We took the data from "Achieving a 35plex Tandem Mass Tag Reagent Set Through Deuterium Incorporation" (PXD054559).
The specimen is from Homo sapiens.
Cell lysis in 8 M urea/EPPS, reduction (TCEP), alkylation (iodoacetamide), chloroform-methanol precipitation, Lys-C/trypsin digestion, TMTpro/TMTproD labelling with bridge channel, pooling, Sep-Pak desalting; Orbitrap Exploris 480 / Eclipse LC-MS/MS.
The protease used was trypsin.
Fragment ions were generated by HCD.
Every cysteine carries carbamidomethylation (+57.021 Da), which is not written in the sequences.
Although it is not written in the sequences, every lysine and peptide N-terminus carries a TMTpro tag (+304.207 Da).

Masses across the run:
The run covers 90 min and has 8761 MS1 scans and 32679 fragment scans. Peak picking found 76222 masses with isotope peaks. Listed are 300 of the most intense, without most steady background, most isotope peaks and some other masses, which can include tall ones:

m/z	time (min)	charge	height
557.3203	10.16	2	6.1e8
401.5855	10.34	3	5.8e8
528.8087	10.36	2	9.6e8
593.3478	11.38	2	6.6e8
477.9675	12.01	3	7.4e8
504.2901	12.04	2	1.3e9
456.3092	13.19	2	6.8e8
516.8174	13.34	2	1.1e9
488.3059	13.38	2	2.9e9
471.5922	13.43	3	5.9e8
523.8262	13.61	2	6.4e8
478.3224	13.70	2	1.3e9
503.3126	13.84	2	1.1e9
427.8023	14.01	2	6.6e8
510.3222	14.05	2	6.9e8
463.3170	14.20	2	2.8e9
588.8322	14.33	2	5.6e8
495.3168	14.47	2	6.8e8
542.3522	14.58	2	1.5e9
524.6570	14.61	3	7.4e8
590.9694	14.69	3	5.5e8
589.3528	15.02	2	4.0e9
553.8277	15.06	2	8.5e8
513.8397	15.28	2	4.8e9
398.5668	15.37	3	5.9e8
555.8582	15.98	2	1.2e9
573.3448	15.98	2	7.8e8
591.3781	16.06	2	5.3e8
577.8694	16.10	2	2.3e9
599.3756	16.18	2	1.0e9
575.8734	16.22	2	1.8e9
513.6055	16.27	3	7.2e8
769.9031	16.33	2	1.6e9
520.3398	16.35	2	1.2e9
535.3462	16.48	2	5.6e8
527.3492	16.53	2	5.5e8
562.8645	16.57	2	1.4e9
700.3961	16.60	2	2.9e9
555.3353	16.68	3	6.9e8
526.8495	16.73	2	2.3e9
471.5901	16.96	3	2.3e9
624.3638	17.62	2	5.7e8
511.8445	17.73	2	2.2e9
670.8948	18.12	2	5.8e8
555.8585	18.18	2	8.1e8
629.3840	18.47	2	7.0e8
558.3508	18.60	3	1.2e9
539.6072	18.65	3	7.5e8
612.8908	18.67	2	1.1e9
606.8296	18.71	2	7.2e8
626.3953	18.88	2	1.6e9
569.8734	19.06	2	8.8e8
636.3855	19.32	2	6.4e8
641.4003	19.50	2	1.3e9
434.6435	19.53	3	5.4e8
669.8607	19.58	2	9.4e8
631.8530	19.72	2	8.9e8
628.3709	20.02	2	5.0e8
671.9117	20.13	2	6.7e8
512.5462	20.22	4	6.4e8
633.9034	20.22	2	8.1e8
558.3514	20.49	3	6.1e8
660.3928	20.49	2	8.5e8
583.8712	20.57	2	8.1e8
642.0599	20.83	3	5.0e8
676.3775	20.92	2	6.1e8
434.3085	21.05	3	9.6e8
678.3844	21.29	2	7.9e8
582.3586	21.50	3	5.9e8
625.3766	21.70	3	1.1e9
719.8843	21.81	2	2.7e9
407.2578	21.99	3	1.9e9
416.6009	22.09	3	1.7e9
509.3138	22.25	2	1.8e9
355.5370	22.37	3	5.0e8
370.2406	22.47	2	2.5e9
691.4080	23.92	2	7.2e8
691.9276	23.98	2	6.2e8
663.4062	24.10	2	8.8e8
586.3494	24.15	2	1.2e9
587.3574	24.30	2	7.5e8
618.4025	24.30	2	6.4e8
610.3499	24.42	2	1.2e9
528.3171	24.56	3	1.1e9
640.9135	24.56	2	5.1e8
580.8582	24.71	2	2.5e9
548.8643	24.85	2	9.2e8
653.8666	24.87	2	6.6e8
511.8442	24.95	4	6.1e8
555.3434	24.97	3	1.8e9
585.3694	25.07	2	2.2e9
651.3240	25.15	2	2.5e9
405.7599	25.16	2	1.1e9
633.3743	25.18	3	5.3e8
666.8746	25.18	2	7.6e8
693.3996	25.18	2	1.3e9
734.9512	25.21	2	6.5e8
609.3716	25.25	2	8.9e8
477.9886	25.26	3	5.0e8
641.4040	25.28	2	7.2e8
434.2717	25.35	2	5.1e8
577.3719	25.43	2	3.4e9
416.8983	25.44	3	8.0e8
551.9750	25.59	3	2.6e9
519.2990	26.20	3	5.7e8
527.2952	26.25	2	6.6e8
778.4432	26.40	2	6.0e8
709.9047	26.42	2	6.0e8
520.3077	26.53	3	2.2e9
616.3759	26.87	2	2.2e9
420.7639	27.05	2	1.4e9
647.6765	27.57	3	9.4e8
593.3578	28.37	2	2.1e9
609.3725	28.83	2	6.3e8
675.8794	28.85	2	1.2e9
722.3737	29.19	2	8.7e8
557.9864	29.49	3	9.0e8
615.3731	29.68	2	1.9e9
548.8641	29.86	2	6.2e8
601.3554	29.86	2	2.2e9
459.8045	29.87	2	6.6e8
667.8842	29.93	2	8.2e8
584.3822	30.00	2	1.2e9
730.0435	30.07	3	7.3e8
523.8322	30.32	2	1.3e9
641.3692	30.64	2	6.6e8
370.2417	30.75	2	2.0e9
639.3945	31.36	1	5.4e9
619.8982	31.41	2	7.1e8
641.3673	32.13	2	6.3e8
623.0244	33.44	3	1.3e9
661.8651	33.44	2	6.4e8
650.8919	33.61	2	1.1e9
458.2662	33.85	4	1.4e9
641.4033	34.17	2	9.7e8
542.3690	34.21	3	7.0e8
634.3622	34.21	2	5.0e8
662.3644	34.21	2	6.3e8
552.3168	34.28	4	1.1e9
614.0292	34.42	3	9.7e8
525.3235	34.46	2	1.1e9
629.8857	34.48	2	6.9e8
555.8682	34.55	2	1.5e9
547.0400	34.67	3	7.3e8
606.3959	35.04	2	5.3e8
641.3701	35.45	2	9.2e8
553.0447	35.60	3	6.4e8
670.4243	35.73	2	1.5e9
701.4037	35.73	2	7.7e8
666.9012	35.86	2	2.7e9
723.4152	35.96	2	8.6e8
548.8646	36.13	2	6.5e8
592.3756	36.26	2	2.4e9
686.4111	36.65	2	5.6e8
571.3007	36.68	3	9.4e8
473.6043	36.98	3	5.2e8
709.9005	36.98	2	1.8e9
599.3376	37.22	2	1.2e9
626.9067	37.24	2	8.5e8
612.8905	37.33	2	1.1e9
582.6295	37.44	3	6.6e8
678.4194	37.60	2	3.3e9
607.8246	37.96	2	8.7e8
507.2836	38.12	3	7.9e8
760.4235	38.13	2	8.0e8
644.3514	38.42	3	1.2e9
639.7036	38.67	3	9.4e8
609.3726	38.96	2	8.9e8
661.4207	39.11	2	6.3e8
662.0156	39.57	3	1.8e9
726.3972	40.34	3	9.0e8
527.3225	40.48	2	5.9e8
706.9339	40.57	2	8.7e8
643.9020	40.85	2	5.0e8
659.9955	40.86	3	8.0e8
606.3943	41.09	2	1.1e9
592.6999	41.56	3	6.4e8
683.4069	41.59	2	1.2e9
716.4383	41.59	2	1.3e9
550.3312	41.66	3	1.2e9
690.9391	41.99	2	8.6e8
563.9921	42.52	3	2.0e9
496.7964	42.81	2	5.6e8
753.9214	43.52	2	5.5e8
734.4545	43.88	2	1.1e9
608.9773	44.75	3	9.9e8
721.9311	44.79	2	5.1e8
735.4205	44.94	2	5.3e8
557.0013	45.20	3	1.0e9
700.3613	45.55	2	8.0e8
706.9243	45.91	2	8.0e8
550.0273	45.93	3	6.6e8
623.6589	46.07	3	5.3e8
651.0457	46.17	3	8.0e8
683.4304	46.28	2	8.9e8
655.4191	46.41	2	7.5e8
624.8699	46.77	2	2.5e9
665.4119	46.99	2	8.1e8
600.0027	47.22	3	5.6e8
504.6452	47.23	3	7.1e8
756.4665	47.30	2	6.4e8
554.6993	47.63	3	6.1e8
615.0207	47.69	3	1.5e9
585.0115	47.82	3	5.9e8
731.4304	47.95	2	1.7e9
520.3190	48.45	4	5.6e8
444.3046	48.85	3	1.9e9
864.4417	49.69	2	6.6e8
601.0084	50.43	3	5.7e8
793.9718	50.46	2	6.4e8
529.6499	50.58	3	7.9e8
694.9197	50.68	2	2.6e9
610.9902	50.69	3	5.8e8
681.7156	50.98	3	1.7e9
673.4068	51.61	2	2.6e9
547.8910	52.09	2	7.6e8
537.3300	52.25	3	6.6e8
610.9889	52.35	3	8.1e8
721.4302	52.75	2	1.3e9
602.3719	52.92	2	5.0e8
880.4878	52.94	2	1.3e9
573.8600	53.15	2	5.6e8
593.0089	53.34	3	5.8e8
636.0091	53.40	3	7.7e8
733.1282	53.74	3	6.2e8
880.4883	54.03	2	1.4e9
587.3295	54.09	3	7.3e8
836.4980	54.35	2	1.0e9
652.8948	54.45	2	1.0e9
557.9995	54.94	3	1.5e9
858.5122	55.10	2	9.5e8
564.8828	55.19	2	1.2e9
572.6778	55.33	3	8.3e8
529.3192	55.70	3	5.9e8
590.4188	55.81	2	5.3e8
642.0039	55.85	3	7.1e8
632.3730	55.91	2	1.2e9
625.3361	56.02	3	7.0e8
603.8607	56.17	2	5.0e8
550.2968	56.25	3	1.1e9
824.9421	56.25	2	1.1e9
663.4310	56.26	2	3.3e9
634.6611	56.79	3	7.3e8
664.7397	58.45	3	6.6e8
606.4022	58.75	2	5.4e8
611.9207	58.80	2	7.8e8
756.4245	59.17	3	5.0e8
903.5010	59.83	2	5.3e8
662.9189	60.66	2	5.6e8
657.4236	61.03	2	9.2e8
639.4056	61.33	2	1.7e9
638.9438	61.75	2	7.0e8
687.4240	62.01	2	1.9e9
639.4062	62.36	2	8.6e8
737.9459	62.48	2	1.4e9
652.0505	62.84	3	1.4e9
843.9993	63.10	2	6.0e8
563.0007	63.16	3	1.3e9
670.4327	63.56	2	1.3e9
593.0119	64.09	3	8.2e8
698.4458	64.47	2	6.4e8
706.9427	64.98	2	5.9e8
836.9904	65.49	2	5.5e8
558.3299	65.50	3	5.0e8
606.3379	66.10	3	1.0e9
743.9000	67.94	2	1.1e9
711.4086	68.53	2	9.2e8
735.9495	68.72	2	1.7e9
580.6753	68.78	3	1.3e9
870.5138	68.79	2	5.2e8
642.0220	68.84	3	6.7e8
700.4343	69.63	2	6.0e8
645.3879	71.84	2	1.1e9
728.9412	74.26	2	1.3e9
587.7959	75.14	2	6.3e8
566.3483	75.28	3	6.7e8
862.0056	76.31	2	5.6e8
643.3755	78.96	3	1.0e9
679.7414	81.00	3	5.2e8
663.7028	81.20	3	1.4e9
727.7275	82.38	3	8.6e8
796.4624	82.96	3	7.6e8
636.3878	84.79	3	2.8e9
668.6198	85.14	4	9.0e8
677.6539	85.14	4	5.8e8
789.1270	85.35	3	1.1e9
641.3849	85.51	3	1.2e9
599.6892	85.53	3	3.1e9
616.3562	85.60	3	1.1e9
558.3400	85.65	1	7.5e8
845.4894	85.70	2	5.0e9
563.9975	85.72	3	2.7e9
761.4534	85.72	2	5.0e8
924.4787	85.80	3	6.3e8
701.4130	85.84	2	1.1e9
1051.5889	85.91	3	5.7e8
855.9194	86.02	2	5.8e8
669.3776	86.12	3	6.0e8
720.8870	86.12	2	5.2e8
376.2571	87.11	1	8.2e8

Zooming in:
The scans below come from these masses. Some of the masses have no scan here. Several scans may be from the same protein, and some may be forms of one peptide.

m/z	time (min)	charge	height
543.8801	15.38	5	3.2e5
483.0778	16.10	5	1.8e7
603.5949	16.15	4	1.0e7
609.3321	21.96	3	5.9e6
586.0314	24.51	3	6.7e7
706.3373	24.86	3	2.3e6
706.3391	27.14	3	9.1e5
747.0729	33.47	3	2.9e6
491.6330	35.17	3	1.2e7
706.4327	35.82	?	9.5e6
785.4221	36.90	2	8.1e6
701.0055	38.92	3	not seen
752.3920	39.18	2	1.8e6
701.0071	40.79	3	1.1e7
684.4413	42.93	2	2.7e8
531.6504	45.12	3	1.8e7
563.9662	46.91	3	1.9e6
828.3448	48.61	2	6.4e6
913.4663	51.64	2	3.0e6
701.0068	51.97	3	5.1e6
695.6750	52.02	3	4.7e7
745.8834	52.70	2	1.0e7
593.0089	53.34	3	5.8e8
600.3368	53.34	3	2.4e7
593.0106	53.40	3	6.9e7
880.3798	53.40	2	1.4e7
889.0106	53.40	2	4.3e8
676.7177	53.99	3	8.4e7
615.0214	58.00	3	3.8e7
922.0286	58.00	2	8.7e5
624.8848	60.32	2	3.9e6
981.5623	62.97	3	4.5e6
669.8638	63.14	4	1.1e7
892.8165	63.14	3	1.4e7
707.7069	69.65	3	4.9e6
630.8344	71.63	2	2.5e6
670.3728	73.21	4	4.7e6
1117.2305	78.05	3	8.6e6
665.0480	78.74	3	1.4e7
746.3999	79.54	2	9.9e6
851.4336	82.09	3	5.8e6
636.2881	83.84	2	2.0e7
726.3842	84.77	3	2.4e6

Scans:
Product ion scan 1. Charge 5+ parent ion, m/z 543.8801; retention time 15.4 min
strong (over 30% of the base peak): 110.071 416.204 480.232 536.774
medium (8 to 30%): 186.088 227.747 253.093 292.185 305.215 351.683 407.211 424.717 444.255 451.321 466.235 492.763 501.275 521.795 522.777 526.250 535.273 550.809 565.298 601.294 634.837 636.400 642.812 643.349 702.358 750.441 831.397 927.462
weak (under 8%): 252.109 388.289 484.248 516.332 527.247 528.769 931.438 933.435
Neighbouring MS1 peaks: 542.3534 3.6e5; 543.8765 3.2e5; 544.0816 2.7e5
Hits:
1. MEHEQIETQGQVNHNGQK [99%]
Peak labels:
110.071	immonium H
186.088	int QG
252.109	int NH
305.215	cleaved tag
351.683	b3^2
416.204	b4^2
444.255	y5^2
451.321	y1
480.232	b5^2
492.763	y6-NH3^2
501.275	y6^2
536.774	b6^2
550.809	y7^2
565.298	b2
601.294	b7^2
634.837	y9-NH3^2
636.400	y3
642.812	b8-H2O^2
643.349	y9^2
702.358	b3
750.441	y4
831.397	b4

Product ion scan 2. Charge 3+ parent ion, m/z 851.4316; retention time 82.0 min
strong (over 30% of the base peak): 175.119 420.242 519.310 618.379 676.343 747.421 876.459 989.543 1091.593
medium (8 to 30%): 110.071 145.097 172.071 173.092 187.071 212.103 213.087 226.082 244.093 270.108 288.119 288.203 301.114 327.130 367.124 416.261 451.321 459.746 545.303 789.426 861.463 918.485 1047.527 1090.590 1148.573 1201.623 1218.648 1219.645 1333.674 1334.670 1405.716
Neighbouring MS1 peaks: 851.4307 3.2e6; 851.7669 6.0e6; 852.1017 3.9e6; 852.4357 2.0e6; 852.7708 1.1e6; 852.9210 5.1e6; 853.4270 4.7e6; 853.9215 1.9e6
Hits:
1. DVVENGETADQTLSLMEQLR [99%]
Peak labels:
145.097	int TA-CO
172.071	int NG
173.092	int TA
175.119	y1
187.071	int GE
226.082	int EN-H2O
244.093	int EN
270.108	int GET-H2O
288.119	int GET
288.203	y2
301.114	int ENG
416.261	y3
420.242	b1
519.310	b2
545.303	y4
618.379	b3
676.343	y5
747.421	b4
789.426	y6
861.463	b5
876.459	y7
918.485	b6
989.543	y8
1047.527	b7
1090.590	y9
1091.593	y9 iso1
1148.573	b8
1218.648	y10
1219.645	y10 iso1
1333.674	y11

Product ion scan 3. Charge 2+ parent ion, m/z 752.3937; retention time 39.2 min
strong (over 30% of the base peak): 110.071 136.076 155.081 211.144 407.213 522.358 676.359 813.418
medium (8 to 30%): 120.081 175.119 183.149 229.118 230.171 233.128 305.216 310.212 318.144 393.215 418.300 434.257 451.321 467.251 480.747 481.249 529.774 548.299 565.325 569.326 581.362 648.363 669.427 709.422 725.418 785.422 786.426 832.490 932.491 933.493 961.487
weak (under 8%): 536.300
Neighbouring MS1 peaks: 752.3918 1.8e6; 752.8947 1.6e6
Hits:
1. ENQHFPLVES [95%]
Peak labels:
110.071	immonium H
120.081	immonium F
305.216	cleaved tag
310.212	int PLV
434.257	b1
480.747	b5^2
548.299	b2
648.363	a3
676.359	b3
785.422	a4
813.418	b4

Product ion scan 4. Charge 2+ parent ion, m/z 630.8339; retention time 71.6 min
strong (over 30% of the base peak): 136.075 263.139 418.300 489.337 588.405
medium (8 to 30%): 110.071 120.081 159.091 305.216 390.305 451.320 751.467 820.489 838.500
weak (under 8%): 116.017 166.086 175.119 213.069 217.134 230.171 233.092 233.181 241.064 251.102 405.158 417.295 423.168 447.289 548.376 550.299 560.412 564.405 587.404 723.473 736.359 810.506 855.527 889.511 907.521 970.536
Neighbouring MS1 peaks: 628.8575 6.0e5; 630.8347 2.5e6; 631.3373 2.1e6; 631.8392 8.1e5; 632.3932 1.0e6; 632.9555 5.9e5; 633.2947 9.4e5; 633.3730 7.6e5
Hits:
1. IAVYSCPF [99%]
Peak labels:
120.081	immonium F
136.075	immonium Y
166.086	y1
233.092	int YS-H2O
251.102	int YS
263.139	y2
305.216	cleaved tag
390.305	a1
405.158	y3-H2O
418.300	b1
423.168	y3
489.337	b2
560.412	a3
588.405	b3
723.473	a4
751.467	b4
810.506	a5
820.489	b5-H2O
838.500	b5

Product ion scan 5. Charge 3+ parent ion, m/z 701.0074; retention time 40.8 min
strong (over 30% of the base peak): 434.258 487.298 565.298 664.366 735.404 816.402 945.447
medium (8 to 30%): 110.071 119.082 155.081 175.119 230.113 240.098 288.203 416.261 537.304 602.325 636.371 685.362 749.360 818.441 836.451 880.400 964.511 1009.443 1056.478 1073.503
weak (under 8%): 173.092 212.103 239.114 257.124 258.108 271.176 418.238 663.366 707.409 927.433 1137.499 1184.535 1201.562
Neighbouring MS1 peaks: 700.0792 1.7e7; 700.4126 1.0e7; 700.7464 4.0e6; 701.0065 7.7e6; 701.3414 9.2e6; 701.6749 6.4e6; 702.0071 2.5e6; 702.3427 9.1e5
Hits:
1. EMVATQQEMM(+15.99)DAQLR [95%]
Peak labels:
155.081	int AT-H2O
173.092	int AT
175.119	y1
212.103	int TQ-H2O
230.113	int TQ
240.098	int QE-H2O
257.124	int QQ
258.108	int QE
271.176	y2-NH3
288.203	y2
416.261	y3
434.258	b1
487.298	y4
537.304	a2
565.298	b2
602.325	y5
636.371	a3
664.366	b3
685.362	y6-CH4SO
707.409	a4
735.404	b4
749.360	y6
816.402	y7-CH4SO
818.441	b5-H2O
836.451	b5
880.400	y7
945.447	y8-CH4SO
964.511	b6
1009.443	y8
1073.503	y9-CH4SO
1137.499	y9
1201.562	y10-CH4SO

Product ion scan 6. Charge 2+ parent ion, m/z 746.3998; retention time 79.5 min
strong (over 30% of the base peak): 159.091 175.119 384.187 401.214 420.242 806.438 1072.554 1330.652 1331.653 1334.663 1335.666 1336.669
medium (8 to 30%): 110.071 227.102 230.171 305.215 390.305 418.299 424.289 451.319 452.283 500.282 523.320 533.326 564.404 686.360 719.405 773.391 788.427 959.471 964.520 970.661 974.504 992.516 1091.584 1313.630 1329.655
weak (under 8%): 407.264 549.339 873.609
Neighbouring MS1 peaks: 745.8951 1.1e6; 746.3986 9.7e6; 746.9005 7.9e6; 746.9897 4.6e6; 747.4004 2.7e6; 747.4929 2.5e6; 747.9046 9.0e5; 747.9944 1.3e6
Hits:
1. DIWSWVPER [99%]
Peak labels:
159.091	immonium W
175.119	y1
227.102	int PE
305.215	cleaved tag
384.187	y3-NH3
401.214	y3
420.242	b1
500.282	y4
533.326	b2
686.360	y5
719.405	b3
773.391	y6
788.427	b4-H2O
806.438	b4
959.471	y7
964.520	a5
974.504	b5-H2O
992.516	b5
1072.554	y8
1091.584	b6

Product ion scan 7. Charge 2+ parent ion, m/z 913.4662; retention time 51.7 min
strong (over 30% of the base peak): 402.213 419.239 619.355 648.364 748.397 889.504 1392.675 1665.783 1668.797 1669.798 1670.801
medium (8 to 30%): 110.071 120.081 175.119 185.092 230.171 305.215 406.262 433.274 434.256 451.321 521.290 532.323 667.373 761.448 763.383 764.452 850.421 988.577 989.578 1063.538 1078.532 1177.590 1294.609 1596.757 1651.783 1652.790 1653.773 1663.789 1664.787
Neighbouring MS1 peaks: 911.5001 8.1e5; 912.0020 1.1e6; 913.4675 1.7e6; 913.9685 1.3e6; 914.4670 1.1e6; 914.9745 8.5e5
Hits:
1. ESQNSLDESLPFR [99%]
Peak labels:
120.081	immonium F
175.119	y1
305.215	cleaved tag
402.213	y3-NH3
406.262	a1
419.239	y3
434.256	b1
521.290	b2
532.323	y4
619.355	y5
748.397	y6
763.383	b4
850.421	b5
1063.538	y9
1078.532	b7
1177.590	y10
1294.609	b9
1392.675	y12

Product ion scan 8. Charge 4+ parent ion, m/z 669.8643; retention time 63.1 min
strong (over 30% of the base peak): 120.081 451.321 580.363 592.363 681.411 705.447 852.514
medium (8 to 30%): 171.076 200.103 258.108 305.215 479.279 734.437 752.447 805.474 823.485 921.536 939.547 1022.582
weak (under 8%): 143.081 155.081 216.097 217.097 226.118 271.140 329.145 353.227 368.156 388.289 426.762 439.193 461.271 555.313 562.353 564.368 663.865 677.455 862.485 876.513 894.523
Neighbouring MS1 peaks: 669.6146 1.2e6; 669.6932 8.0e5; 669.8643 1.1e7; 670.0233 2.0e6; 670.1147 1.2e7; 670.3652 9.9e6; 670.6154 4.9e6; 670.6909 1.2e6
Hits:
1. SSLIFSTSQAEGAAGAAAATEK [99%]
Peak labels:
120.081	immonium F
143.081	int AA
200.103	int QA
216.097	int SQ
258.108	int AEG
271.140	int AAGA
305.215	cleaved tag
329.145	int QAE
451.321	y1
461.271	b2-H2O
479.279	b2
562.353	y2-H2O
564.368	a3
580.363	y2
592.363	b3
677.455	a4
681.411	y3
705.447	b4
734.437	y4-H2O
752.447	y4
805.474	y5-H2O
823.485	y5
852.514	b5
876.513	y6-H2O
894.523	y6
921.536	b6-H2O
939.547	b6
1022.582	y8

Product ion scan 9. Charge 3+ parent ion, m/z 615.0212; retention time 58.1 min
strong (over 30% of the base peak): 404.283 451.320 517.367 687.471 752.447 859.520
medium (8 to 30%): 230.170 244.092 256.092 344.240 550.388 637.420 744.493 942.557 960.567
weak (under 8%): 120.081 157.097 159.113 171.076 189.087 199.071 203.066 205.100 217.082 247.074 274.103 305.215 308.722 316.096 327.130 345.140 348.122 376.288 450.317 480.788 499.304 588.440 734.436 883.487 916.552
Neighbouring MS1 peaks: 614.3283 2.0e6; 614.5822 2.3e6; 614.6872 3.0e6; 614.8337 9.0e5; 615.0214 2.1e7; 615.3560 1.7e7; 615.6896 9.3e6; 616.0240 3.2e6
Hits:
1. VLVAGDTMDSVK [99%]
Peak labels:
189.087	int DT-CO
199.071	int DT-H2O
203.066	int DS
217.082	int DT
244.092	int AGD
247.074	int MD
256.092	int GDT-H2O
274.103	int GDT
305.215	cleaved tag
345.140	int AGDT
348.122	int DTM
376.288	a1
404.283	b1
451.320	y1
517.367	b2
550.388	y2
588.440	a3
637.420	y3
687.471	b4
734.436	y4-H2O
744.493	b5
752.447	y4
859.520	b6
883.487	y5
942.557	b7-H2O
960.567	b7

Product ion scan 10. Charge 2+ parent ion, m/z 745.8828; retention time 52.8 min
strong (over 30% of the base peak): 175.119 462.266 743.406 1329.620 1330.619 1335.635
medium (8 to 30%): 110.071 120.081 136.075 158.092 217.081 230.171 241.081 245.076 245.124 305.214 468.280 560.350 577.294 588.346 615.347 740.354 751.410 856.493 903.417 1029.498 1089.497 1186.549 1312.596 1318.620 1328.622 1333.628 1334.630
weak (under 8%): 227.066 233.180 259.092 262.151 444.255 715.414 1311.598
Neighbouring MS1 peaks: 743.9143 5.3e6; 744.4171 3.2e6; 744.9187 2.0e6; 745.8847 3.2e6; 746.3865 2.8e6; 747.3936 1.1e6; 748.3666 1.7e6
Hits:
1. PWYYDSLSR [99%]
Peak labels:
136.075	immonium Y
158.092	y1-NH3
175.119	y1
245.124	y2-NH3
262.151	y2
305.214	cleaved tag
444.255	y4-H2O
462.266	y4
560.350	a2
577.294	y5
588.346	b2
740.354	y6
751.410	b3
903.417	y7
1029.498	b5
1089.497	y8

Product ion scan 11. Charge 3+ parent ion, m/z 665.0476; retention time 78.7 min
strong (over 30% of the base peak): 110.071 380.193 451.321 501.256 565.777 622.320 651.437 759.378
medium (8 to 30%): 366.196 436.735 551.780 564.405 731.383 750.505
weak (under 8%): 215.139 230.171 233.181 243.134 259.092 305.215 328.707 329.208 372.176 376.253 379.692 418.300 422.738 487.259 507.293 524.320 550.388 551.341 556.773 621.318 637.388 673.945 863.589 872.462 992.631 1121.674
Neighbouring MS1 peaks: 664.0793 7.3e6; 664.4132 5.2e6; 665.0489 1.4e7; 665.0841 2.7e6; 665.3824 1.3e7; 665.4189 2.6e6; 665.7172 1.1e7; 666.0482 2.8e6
Hits:
1. AMDHIEELVSLK [99%]
Peak labels:
110.071	immonium H
215.139	int IE-CO
243.134	int IE
259.092	int EE
305.215	cleaved tag
372.176	int IEE
376.253	b1
380.193	b4^2
436.735	b5^2
451.321	y1
501.256	b6^2
507.293	b2
556.773	b7-H2O^2
564.405	y2
565.777	b7^2
622.320	b3
651.437	y3
731.383	a4
750.505	y4
759.378	b4
863.589	y5
872.462	b5
992.631	y6
1121.674	y7

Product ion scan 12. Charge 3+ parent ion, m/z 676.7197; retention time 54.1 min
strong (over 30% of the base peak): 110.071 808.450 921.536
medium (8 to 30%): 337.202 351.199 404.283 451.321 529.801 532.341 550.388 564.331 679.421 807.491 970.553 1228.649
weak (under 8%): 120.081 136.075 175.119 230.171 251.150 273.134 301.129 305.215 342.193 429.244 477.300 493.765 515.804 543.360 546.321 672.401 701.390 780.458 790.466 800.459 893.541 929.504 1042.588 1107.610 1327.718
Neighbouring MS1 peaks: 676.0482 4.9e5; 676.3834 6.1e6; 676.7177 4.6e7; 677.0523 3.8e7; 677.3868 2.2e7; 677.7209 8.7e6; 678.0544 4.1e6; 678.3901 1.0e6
Hits:
1. VQFELHYQEVK [99%]
Peak labels:
110.071	immonium H
120.081	immonium F
136.075	immonium Y
251.150	int LH
273.134	int HY-CO
301.129	int HY
305.215	cleaved tag
404.283	b1
451.321	y1
529.801	b6^2
532.341	b2
550.388	y2
780.458	a4
790.466	y4-NH3
807.491	y4
808.450	b4
893.541	a5
921.536	b5
970.553	y5
1107.610	y6

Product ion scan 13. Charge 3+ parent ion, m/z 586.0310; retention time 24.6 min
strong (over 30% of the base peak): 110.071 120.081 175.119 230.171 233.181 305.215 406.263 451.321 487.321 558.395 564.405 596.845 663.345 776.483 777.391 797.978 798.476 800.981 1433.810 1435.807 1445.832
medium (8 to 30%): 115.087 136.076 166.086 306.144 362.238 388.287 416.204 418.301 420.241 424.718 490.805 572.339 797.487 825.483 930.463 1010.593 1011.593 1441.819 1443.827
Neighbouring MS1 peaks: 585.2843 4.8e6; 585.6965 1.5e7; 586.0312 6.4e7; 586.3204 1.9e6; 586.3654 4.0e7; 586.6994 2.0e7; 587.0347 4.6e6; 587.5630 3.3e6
Hits:
1. GEGKPDLK [98%]
Peak labels:
305.215	cleaved tag
362.238	b1
451.321	y1
490.805	b4^2
564.405	y2
596.845	b6^2
776.483	y4

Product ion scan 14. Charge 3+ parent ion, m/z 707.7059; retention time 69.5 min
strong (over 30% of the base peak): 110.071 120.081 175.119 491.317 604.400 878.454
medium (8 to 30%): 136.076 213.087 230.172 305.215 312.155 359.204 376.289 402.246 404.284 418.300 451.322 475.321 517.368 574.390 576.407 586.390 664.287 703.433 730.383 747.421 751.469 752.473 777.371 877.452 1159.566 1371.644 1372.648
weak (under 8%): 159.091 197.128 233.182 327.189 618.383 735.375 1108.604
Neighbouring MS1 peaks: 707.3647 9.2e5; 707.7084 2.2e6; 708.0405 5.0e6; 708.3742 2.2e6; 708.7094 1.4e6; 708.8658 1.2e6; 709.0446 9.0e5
Hits:
1. VSIFPDSGHFNVDNIR [99%]
Peak labels:
110.071	immonium H
120.081	immonium F
175.119	y1
213.087	int PD
305.215	cleaved tag
376.289	a1
402.246	y3
404.284	b1
491.317	b2
576.407	a3
586.390	b3-H2O
604.400	b3
730.383	y6
751.469	b4
877.452	y7

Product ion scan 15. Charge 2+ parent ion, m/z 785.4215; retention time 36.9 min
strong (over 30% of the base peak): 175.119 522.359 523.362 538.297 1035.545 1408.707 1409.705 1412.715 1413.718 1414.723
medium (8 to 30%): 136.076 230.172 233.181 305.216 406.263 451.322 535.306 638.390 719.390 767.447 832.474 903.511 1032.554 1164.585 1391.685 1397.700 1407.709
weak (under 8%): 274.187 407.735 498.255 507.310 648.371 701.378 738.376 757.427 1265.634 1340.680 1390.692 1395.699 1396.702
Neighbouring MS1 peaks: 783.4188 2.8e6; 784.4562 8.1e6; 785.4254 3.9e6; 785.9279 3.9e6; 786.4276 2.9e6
Hits:
1. TEPSIAEYTVR [90%]
Peak labels:
136.076	immonium Y
175.119	y1
274.187	y2
305.216	cleaved tag
406.263	b1
498.255	int PSIAE
507.310	a2
535.306	b2
538.297	y4
701.378	b4-H2O
719.390	b4
738.376	y6
832.474	b5
903.511	b6
1032.554	b7
1035.545	y9
1164.585	y10

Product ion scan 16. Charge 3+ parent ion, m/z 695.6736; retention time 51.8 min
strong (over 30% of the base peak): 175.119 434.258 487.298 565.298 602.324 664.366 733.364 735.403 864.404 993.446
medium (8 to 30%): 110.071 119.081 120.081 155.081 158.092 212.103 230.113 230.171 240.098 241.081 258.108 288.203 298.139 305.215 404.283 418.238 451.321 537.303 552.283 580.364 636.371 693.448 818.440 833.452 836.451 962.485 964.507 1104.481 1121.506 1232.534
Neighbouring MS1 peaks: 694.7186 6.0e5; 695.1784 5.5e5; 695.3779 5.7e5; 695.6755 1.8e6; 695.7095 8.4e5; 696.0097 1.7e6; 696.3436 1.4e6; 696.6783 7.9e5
Compared with scan 5, the neutral mass is about 16.00 Da lighter. Shared peaks include that scan's b3, b4, b5, b6, y1, y2, y4 and y5. Moved by the same mass: scan 5's y6 to 733.364, y7 to 864.404, y8 to 993.446, y9 to 1121.506.
Hits:
1. EMVATQQEMMDAQLR [99%]
Peak labels:
158.092	y1-NH3
175.119	y1
212.103	int TQ-H2O
230.113	int TQ
240.098	int QE-H2O
258.108	int QE
288.203	y2
305.215	cleaved tag
434.258	b1
487.298	y4
537.303	a2
565.298	b2
602.324	y5
636.371	a3
664.366	b3
733.364	y6
735.403	b4
818.440	b5-H2O
836.451	b5
864.404	y7
964.507	b6
993.446	y8
1104.481	y9-NH3
1121.506	y9
1232.534	y10-NH3

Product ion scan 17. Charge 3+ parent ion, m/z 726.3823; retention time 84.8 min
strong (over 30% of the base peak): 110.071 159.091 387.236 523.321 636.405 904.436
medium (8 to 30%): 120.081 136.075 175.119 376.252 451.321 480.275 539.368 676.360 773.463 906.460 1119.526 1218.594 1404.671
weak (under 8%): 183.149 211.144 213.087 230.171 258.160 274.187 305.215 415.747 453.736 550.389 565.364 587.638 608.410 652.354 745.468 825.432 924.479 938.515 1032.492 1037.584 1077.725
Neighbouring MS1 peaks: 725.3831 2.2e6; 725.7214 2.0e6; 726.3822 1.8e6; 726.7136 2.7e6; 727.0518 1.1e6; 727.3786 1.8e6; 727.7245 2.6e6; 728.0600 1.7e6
Hits:
1. AFIHWVSQPLMCEVR [99%]
Peak labels:
110.071	immonium H
120.081	immonium F
159.091	immonium W
175.119	y1
183.149	int PL-CO
211.144	int PL
274.187	y2
305.215	cleaved tag
376.252	b1
387.236	b4^2
480.275	b5^2
523.321	b2
608.410	a3
636.405	b3
745.468	a4
773.463	b4
904.436	y7
1032.492	y8
1119.526	y9
1218.594	y10
1404.671	y11

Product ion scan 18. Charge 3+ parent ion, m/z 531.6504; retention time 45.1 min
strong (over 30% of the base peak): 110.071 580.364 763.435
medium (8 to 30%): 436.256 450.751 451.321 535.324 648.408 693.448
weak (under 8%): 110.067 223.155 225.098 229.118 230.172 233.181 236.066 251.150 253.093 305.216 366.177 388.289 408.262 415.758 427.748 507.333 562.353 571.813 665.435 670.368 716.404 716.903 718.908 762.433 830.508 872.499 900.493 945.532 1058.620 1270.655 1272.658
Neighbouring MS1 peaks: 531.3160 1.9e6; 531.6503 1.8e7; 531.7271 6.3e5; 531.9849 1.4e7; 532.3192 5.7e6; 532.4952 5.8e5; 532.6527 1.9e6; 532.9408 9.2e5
Hits:
1. MVIN(+0.98)HLEK [99%]
Peak labels:
110.071	immonium H
223.155	int HL-CO
225.098	int N(+0.98)H-CO
229.118	int IN(+0.98)
251.150	int HL
253.093	int N(+0.98)H
305.216	cleaved tag
366.177	int IN(+0.98)H
408.262	a1
415.758	y4^2
436.256	b1
450.751	b5^2
451.321	y1
507.333	a2
535.324	b2
562.353	y2-H2O
571.813	b7^2
580.364	y2
648.408	b3
693.448	y3
763.435	b4
830.508	y4
872.499	a5
900.493	b5
945.532	y5
1058.620	y6

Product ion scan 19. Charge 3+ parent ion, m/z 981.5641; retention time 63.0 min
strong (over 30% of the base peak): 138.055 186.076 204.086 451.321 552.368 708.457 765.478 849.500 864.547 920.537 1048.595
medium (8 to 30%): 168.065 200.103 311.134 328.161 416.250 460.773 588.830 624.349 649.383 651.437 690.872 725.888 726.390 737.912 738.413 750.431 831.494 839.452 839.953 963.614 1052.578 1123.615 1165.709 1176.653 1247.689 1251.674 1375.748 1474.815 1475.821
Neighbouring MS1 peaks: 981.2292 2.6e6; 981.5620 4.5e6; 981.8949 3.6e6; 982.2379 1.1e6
Hits: no peptide assigned

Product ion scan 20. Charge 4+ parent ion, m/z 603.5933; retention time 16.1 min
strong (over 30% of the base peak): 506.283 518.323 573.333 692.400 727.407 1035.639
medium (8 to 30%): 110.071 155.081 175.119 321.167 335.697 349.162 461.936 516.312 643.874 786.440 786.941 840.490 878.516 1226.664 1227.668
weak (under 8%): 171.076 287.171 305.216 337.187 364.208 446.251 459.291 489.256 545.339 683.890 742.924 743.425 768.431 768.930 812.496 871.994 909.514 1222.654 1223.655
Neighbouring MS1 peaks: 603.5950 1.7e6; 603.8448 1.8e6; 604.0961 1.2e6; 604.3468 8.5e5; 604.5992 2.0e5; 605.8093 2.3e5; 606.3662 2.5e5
Hits:
1. PGGGPGLSTPGGHPKPPHR [99%]
Peak labels:
110.071	immonium H
155.081	int GP
175.119	y1
305.216	cleaved tag
349.162	int PGGH
459.291	b2
461.936	y10^3
489.256	y4-NH3
506.283	y4
516.312	b3
518.323	y6^2
545.339	a4
573.333	b4
643.874	y9^2
683.890	y10-NH3^2
692.400	y10^2
727.407	b6
742.924	y11^2
743.425	y11^2 iso1
786.440	y12^2
786.941	y12^2 iso1
812.496	a7
840.490	b7
878.516	int PGGHPK
909.514	b8-H2O
1035.639	y6

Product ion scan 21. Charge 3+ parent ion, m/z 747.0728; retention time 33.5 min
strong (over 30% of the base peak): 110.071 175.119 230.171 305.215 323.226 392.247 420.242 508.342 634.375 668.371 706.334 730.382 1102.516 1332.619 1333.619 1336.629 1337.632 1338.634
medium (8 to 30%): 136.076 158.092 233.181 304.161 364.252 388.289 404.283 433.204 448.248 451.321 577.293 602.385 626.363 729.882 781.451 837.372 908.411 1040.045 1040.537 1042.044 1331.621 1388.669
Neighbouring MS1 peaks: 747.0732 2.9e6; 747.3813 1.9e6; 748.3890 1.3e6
Hits:
1. DKPYACDICGK [99%]
Peak labels:
136.076	immonium Y
305.215	cleaved tag
392.247	a1
420.242	b1
451.321	y1
508.342	y2
668.371	y3
729.882	b7^2
730.382	b7^2 iso1
781.451	y4

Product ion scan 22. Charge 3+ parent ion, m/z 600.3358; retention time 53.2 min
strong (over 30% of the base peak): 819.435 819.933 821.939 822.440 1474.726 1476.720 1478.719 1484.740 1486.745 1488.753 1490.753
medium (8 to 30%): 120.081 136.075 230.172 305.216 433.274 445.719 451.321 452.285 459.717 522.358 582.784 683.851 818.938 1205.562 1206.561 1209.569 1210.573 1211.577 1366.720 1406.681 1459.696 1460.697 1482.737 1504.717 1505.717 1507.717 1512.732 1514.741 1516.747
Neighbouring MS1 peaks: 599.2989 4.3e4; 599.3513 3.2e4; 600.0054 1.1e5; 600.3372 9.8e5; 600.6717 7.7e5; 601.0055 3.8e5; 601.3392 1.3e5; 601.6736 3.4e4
Hits:
1. QYGNEVFLAK + a sodium ion in place of a proton (+21.982 Da) (site open) [25%]
Peak labels:
120.081	immonium F
136.075	immonium Y
305.216	cleaved tag
433.274	b1
451.321	y1
522.358	y2
1366.720	y9

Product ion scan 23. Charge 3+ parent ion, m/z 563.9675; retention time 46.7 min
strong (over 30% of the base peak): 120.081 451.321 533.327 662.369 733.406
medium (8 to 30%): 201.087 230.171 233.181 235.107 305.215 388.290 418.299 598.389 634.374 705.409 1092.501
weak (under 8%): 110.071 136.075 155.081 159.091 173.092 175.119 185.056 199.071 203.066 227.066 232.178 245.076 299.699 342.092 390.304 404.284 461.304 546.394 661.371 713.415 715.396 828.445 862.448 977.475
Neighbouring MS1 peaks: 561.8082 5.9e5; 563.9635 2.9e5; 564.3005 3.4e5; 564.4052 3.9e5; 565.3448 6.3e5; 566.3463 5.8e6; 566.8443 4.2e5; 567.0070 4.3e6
Hits:
1. LDEAEDDFK [99%]
Peak labels:
120.081	immonium F
173.092	int EA-CO
201.087	int EA
227.066	int DE-H2O
245.076	int DE
299.699	y2^2
305.215	cleaved tag
390.304	a1
418.299	b1
451.321	y1
533.327	b2
598.389	y2
634.374	a3
662.369	b3
705.409	a4
713.415	y3
715.396	b4-H2O
733.406	b4
828.445	y4
862.448	b5
977.475	b6
1092.501	b7

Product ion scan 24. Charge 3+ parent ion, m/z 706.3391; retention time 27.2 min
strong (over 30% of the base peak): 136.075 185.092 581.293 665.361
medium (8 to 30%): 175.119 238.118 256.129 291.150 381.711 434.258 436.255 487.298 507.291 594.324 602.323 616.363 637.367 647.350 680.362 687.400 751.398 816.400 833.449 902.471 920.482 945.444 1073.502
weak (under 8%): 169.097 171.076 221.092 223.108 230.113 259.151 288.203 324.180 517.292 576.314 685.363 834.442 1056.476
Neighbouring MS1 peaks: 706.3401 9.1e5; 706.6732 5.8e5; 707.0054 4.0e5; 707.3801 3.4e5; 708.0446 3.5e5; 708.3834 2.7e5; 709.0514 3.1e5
Compared with scan 5, the neutral mass is about 16.00 Da heavier. The peaks in common include scan 5's b1, y1, y2, y4 and y5. Shifted by that mass: scan 5's b2 to 581.293, b3 to 680.362, b4 to 751.398.
Hits:
1. EM(+15.99)VATQQEM(+15.99)MDAQLR [55%]
2. EM(+15.99)VATQQEMM(+15.99)DAQLR [45%]
The site of the modification is ambiguous.
Peak labels, taking the likeliest candidate:
175.119	y1
288.203	y2
434.258	b1
487.298	y4
517.292	b2-CH4SO
581.293	b2
602.323	y5
616.363	b3-CH4SO
680.362	b3
687.400	b4-CH4SO
751.398	b4
816.400	y7-CH4SO
834.442	b5-H2O
945.444	y8-CH4SO
1073.502	y9-CH4SO

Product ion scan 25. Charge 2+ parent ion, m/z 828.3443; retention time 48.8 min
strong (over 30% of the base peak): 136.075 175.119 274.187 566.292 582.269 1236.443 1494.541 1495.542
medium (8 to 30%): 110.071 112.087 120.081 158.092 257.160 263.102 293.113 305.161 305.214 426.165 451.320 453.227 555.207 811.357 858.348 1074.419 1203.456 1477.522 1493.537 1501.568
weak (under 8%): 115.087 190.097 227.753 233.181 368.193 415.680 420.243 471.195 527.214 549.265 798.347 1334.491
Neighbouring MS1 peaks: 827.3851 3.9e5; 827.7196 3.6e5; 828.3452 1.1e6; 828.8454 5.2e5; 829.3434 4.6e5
Hits: no reliable match

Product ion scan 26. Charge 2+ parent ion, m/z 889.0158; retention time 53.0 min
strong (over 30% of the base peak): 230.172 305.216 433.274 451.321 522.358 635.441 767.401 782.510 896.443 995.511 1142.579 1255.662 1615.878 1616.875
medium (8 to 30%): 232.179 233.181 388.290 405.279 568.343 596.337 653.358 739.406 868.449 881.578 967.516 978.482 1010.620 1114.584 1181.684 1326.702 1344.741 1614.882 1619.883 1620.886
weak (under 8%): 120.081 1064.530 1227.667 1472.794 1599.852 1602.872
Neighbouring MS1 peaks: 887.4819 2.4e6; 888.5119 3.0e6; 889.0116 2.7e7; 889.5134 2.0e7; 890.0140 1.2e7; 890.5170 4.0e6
Hits:
1. QYGNEVFLAK [99%]
Peak labels:
120.081	immonium F
305.216	cleaved tag
405.279	a1
433.274	b1
451.321	y1
522.358	y2
568.343	a2
596.337	b2
635.441	y3
653.358	b3
739.406	a4
767.401	b4
782.510	y4
868.449	a5
881.578	y5
896.443	b5
967.516	a6
978.482	b6-NH3
995.511	b6
1010.620	y6
1114.584	a7
1142.579	b7
1181.684	y8
1227.667	a8
1255.662	b8
1326.702	b9
1344.741	y9

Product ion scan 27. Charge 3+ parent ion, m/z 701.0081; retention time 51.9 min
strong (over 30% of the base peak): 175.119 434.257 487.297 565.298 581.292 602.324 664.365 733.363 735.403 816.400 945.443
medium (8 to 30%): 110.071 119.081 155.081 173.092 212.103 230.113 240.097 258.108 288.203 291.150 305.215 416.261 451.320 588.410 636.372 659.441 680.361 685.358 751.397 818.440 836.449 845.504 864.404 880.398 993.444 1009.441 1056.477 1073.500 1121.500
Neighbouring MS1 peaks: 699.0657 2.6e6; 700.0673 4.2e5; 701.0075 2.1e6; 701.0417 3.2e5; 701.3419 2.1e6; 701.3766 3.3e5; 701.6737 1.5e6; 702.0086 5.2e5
Same precursor as scan 5, but 11 min later. A modification may sit on another residue here, which would move the fragments between the two sites. Recurring here: that scan's b5, y1, y2, y3, y4, y5, y7 and y8.
Hits:
1. EMVATQQEM(+15.99)MDAQLR [95%]
Peak labels:
155.081	int AT-H2O
173.092	int AT
175.119	y1
212.103	int TQ-H2O
230.113	int TQ
240.097	int QE-H2O
258.108	int QE
288.203	y2
305.215	cleaved tag
416.261	y3
434.257	b1
487.297	y4
565.298	b2
602.324	y5
636.372	a3
664.365	b3
733.363	y6
735.403	b4
816.400	y7-CH4SO
818.440	b5-H2O
836.449	b5
880.398	y7
945.443	y8-CH4SO
1009.441	y8
1073.500	y9-CH4SO

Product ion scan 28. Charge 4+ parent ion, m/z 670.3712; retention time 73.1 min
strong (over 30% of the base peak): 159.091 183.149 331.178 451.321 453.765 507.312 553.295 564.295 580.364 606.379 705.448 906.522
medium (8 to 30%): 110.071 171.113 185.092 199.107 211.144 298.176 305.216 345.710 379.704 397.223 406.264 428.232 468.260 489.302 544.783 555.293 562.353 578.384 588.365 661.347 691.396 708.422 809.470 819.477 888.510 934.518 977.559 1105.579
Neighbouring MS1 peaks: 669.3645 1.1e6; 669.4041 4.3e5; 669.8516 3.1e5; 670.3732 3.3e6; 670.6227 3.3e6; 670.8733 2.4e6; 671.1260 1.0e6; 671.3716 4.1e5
Hits:
1. TTVVNDNGLSPIWAPTQEK [99%]
Peak labels:
159.091	immonium W
171.113	int GL
183.149	int PI-CO
185.092	int SP
199.107	int PT
211.144	int PI
298.176	int LSP
305.216	cleaved tag
345.710	y3-H2O^2
397.223	int PIW
406.264	b1
451.321	y1
453.765	y5^2
468.260	int PIWA
489.302	b2-H2O
507.312	b2
562.353	y2-H2O
578.384	a3
580.364	y2
588.365	b3-H2O
606.379	b3
691.396	y3-NH3
705.448	b4
708.422	y3
809.470	y4
888.510	y5-H2O
906.522	y5
934.518	b6
977.559	y6
1105.579	b8

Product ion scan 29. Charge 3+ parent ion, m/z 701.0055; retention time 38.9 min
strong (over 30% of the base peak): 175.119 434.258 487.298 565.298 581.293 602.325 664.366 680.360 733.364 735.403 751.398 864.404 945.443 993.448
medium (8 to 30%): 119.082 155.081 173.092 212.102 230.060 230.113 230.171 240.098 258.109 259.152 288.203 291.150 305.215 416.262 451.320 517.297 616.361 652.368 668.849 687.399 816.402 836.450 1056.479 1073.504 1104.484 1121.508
The same precursor as scan 5, but 2 min earlier. A modification may sit on another residue here, which would move the fragments between the two sites. Shared peaks include scan 5's b1, y1, y2, y3, y4 and y5.
Hits:
1. EM(+15.99)VATQQEMMDAQLR [99%]
Peak labels:
155.081	int AT-H2O
173.092	int AT
175.119	y1
212.102	int TQ-H2O
230.113	int TQ
240.098	int QE-H2O
258.109	int QE
288.203	y2
305.215	cleaved tag
416.262	y3
434.258	b1
487.298	y4
517.297	b2-CH4SO
581.293	b2
602.325	y5
616.361	b3-CH4SO
652.368	a3
680.360	b3
687.399	b4-CH4SO
733.364	y6
751.398	b4
864.404	y7
993.448	y8
1104.484	y9-NH3
1121.508	y9

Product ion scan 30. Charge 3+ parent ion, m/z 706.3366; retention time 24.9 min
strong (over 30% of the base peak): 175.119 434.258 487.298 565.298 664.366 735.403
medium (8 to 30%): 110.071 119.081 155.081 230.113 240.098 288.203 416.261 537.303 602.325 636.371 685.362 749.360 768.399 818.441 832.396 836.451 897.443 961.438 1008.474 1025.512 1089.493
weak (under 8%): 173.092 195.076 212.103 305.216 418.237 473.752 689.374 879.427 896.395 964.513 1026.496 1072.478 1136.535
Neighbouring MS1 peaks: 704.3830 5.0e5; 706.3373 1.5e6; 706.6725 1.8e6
Compared with scan 27, this peptide measures about 15.99 Da heavier. Shared peaks include that scan's b3, b4, b5, y1, y2, y3, y4 and y5. Shifted by that mass: that scan's y6 to 749.360, y7 to 896.395.
Hits:
1. EMVATQQEM(+15.99)M(+15.99)DAQLR [99%]
Peak labels:
155.081	int AT-H2O
173.092	int AT
175.119	y1
212.103	int TQ-H2O
230.113	int TQ
288.203	y2
305.216	cleaved tag
416.261	y3
434.258	b1
487.298	y4
537.303	a2
565.298	b2
602.325	y5
636.371	a3
664.366	b3
685.362	y6-CH4SO
735.403	b4
749.360	y6
818.441	b5-H2O
832.396	y7-CH4SO
836.451	b5
896.395	y7
961.438	y8-CH4SO
964.513	b6
1089.493	y9-CH4SO

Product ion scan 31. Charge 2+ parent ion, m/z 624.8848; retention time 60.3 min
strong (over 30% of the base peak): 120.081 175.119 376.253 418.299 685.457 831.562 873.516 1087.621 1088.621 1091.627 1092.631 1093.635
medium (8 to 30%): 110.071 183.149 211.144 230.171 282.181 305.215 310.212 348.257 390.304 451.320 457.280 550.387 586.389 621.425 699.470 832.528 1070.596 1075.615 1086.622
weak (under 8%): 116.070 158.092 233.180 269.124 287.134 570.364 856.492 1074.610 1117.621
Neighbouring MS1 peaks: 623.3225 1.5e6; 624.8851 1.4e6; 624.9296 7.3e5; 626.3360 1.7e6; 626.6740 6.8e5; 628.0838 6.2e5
Hits:
1. APIVFIER [99%]
Peak labels:
120.081	immonium F
158.092	y1-NH3
175.119	y1
287.134	y2-NH3
305.215	cleaved tag
310.212	int PIV
348.257	a1
376.253	b1
457.280	int PIVF
570.364	int PIVFI
586.389	b3
685.457	b4
832.528	b5
856.492	y7-NH3
873.516	y7

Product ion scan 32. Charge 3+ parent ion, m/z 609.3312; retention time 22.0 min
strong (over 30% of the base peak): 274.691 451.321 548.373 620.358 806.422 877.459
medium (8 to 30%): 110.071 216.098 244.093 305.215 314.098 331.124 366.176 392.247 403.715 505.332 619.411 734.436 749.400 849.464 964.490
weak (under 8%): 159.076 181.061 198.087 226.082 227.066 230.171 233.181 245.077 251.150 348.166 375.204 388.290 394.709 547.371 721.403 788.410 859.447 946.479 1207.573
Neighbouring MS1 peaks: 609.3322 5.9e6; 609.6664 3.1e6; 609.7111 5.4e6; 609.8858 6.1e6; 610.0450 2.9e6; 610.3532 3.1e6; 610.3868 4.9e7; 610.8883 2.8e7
Hits:
1. SLDEGASQDAPK [99%]
Peak labels:
159.076	int AS
198.087	int SQ-H2O
216.098	int SQ
227.066	int DE-H2O
244.093	int QD
245.077	int DE
274.691	y2^2
305.215	cleaved tag
331.124	int SQD
392.247	b1
451.321	y1
505.332	b2
548.373	y2
619.411	y3
620.358	b3
721.403	a4
734.436	y4
749.400	b4
788.410	b5-H2O
806.422	b5
849.464	a6
859.447	b6-H2O
877.459	b6
946.479	b7-H2O
964.490	b7
1207.573	b9

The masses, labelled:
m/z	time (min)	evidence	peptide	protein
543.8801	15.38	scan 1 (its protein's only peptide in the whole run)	MEHEQIETQGQVNHNGQK	ARL13B (rests on one peptide)
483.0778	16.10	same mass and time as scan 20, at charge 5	PGGGPGLSTPGGHPKPPHR	SFPQ
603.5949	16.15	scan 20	PGGGPGLSTPGGHPKPPHR	SFPQ
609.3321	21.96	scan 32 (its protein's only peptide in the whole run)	SLDEGASQDAPK	REXO1 (rests on one peptide)
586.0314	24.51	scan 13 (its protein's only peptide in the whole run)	GEGKPDLK	FNBP1 (rests on one peptide)
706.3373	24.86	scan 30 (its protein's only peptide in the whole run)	EMVATQQEM(+15.99)M(+15.99)DAQLR	NDUFB7 (rests on one peptide)
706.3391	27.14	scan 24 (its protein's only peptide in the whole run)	EM(+15.99)VATQQEM(+15.99)MDAQLR (site uncertain)	NDUFB7 (rests on one peptide)
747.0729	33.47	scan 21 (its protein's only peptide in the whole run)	DKPYACDICGK	DPF2 (rests on one peptide)
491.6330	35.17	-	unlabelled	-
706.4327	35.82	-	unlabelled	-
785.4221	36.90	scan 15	TEPSIAEYTVR	DNAJC3
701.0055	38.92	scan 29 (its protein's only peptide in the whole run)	EM(+15.99)VATQQEMMDAQLR	NDUFB7 (rests on one peptide)
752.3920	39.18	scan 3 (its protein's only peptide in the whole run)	ENQHFPLVES	CDCA3 (rests on one peptide)
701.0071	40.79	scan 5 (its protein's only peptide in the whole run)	EMVATQQEMM(+15.99)DAQLR	NDUFB7 (rests on one peptide)
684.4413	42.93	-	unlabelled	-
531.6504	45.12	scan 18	MVIN(+0.98)HLEK	CCT8
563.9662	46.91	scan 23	LDEAEDDFK	DNAJC3
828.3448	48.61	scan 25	unlabelled	-
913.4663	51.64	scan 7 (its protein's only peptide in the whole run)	ESQNSLDESLPFR	RPAP2 (rests on one peptide)
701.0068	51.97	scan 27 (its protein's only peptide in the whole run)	EMVATQQEM(+15.99)MDAQLR	NDUFB7 (rests on one peptide)
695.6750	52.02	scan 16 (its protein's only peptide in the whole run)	EMVATQQEMMDAQLR	NDUFB7 (rests on one peptide)
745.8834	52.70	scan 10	PWYYDSLSR	PLCG2
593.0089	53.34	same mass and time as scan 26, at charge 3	QYGNEVFLAK	CCT8
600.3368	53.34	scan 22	QYGNEVFLAK and a sodium ion in place of a proton (+21.982 Da), position not fixed by the fragments (only a guess)	CCT8, if the peptide is right
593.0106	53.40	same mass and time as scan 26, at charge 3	QYGNEVFLAK	CCT8
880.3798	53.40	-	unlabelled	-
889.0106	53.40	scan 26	QYGNEVFLAK	CCT8
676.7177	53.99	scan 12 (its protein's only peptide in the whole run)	VQFELHYQEVK	ITIH2 (rests on one peptide)
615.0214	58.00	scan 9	VLVAGDTMDSVK	AP2A2
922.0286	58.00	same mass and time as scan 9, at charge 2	VLVAGDTMDSVK	AP2A2
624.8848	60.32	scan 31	APIVFIER	QARS1
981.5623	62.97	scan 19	unlabelled	-
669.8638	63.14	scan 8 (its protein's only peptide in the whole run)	SSLIFSTSQAEGAAGAAAATEK	FAM83H (rests on one peptide)
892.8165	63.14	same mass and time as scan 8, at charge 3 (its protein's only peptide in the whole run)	SSLIFSTSQAEGAAGAAAATEK	FAM83H (rests on one peptide)
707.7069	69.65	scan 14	VSIFPDSGHFNVDNIR	CCT8
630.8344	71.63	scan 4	IAVYSCPF	CCT8
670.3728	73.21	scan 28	TTVVNDNGLSPIWAPTQEK	PLCG2
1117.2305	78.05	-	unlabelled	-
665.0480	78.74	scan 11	AMDHIEELVSLK	VPS8
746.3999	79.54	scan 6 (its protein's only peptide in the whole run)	DIWSWVPER	TBC1D24 (rests on one peptide)
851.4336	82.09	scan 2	DVVENGETADQTLSLMEQLR	QARS1
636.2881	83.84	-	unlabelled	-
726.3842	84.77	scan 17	AFIHWVSQPLMCEVR	QARS1

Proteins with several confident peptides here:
- Scans 2, 17 and 31: 3 peptides of Glutamine--tRNA ligase (QARS1, P47897). These scans cover residues 206-225, 609-616 and 676-690 of its 775 residues.
- Scans 4, 14, 18 and 26: 4 peptides of T-complex protein 1 subunit theta (CCT8, P50990). These scans cover residues 55-62, 172-181, 188-203 and 239-246 of its 548 residues. Scan 22 may belong here too.
- Scans 10 and 28: 2 peptides of 1-phosphatidylinositol 4,5-bisphosphate phosphodiesterase gamma-2 (PLCG2, P16885). These scans cover residues 645-653 and 1101-1119 of its 1265 residues.
- Scans 15 and 23: 2 peptides of DnaJ homolog subfamily C member 3 (DNAJC3, Q13217). These scans cover residues 121-129 and 297-307 of its 504 residues.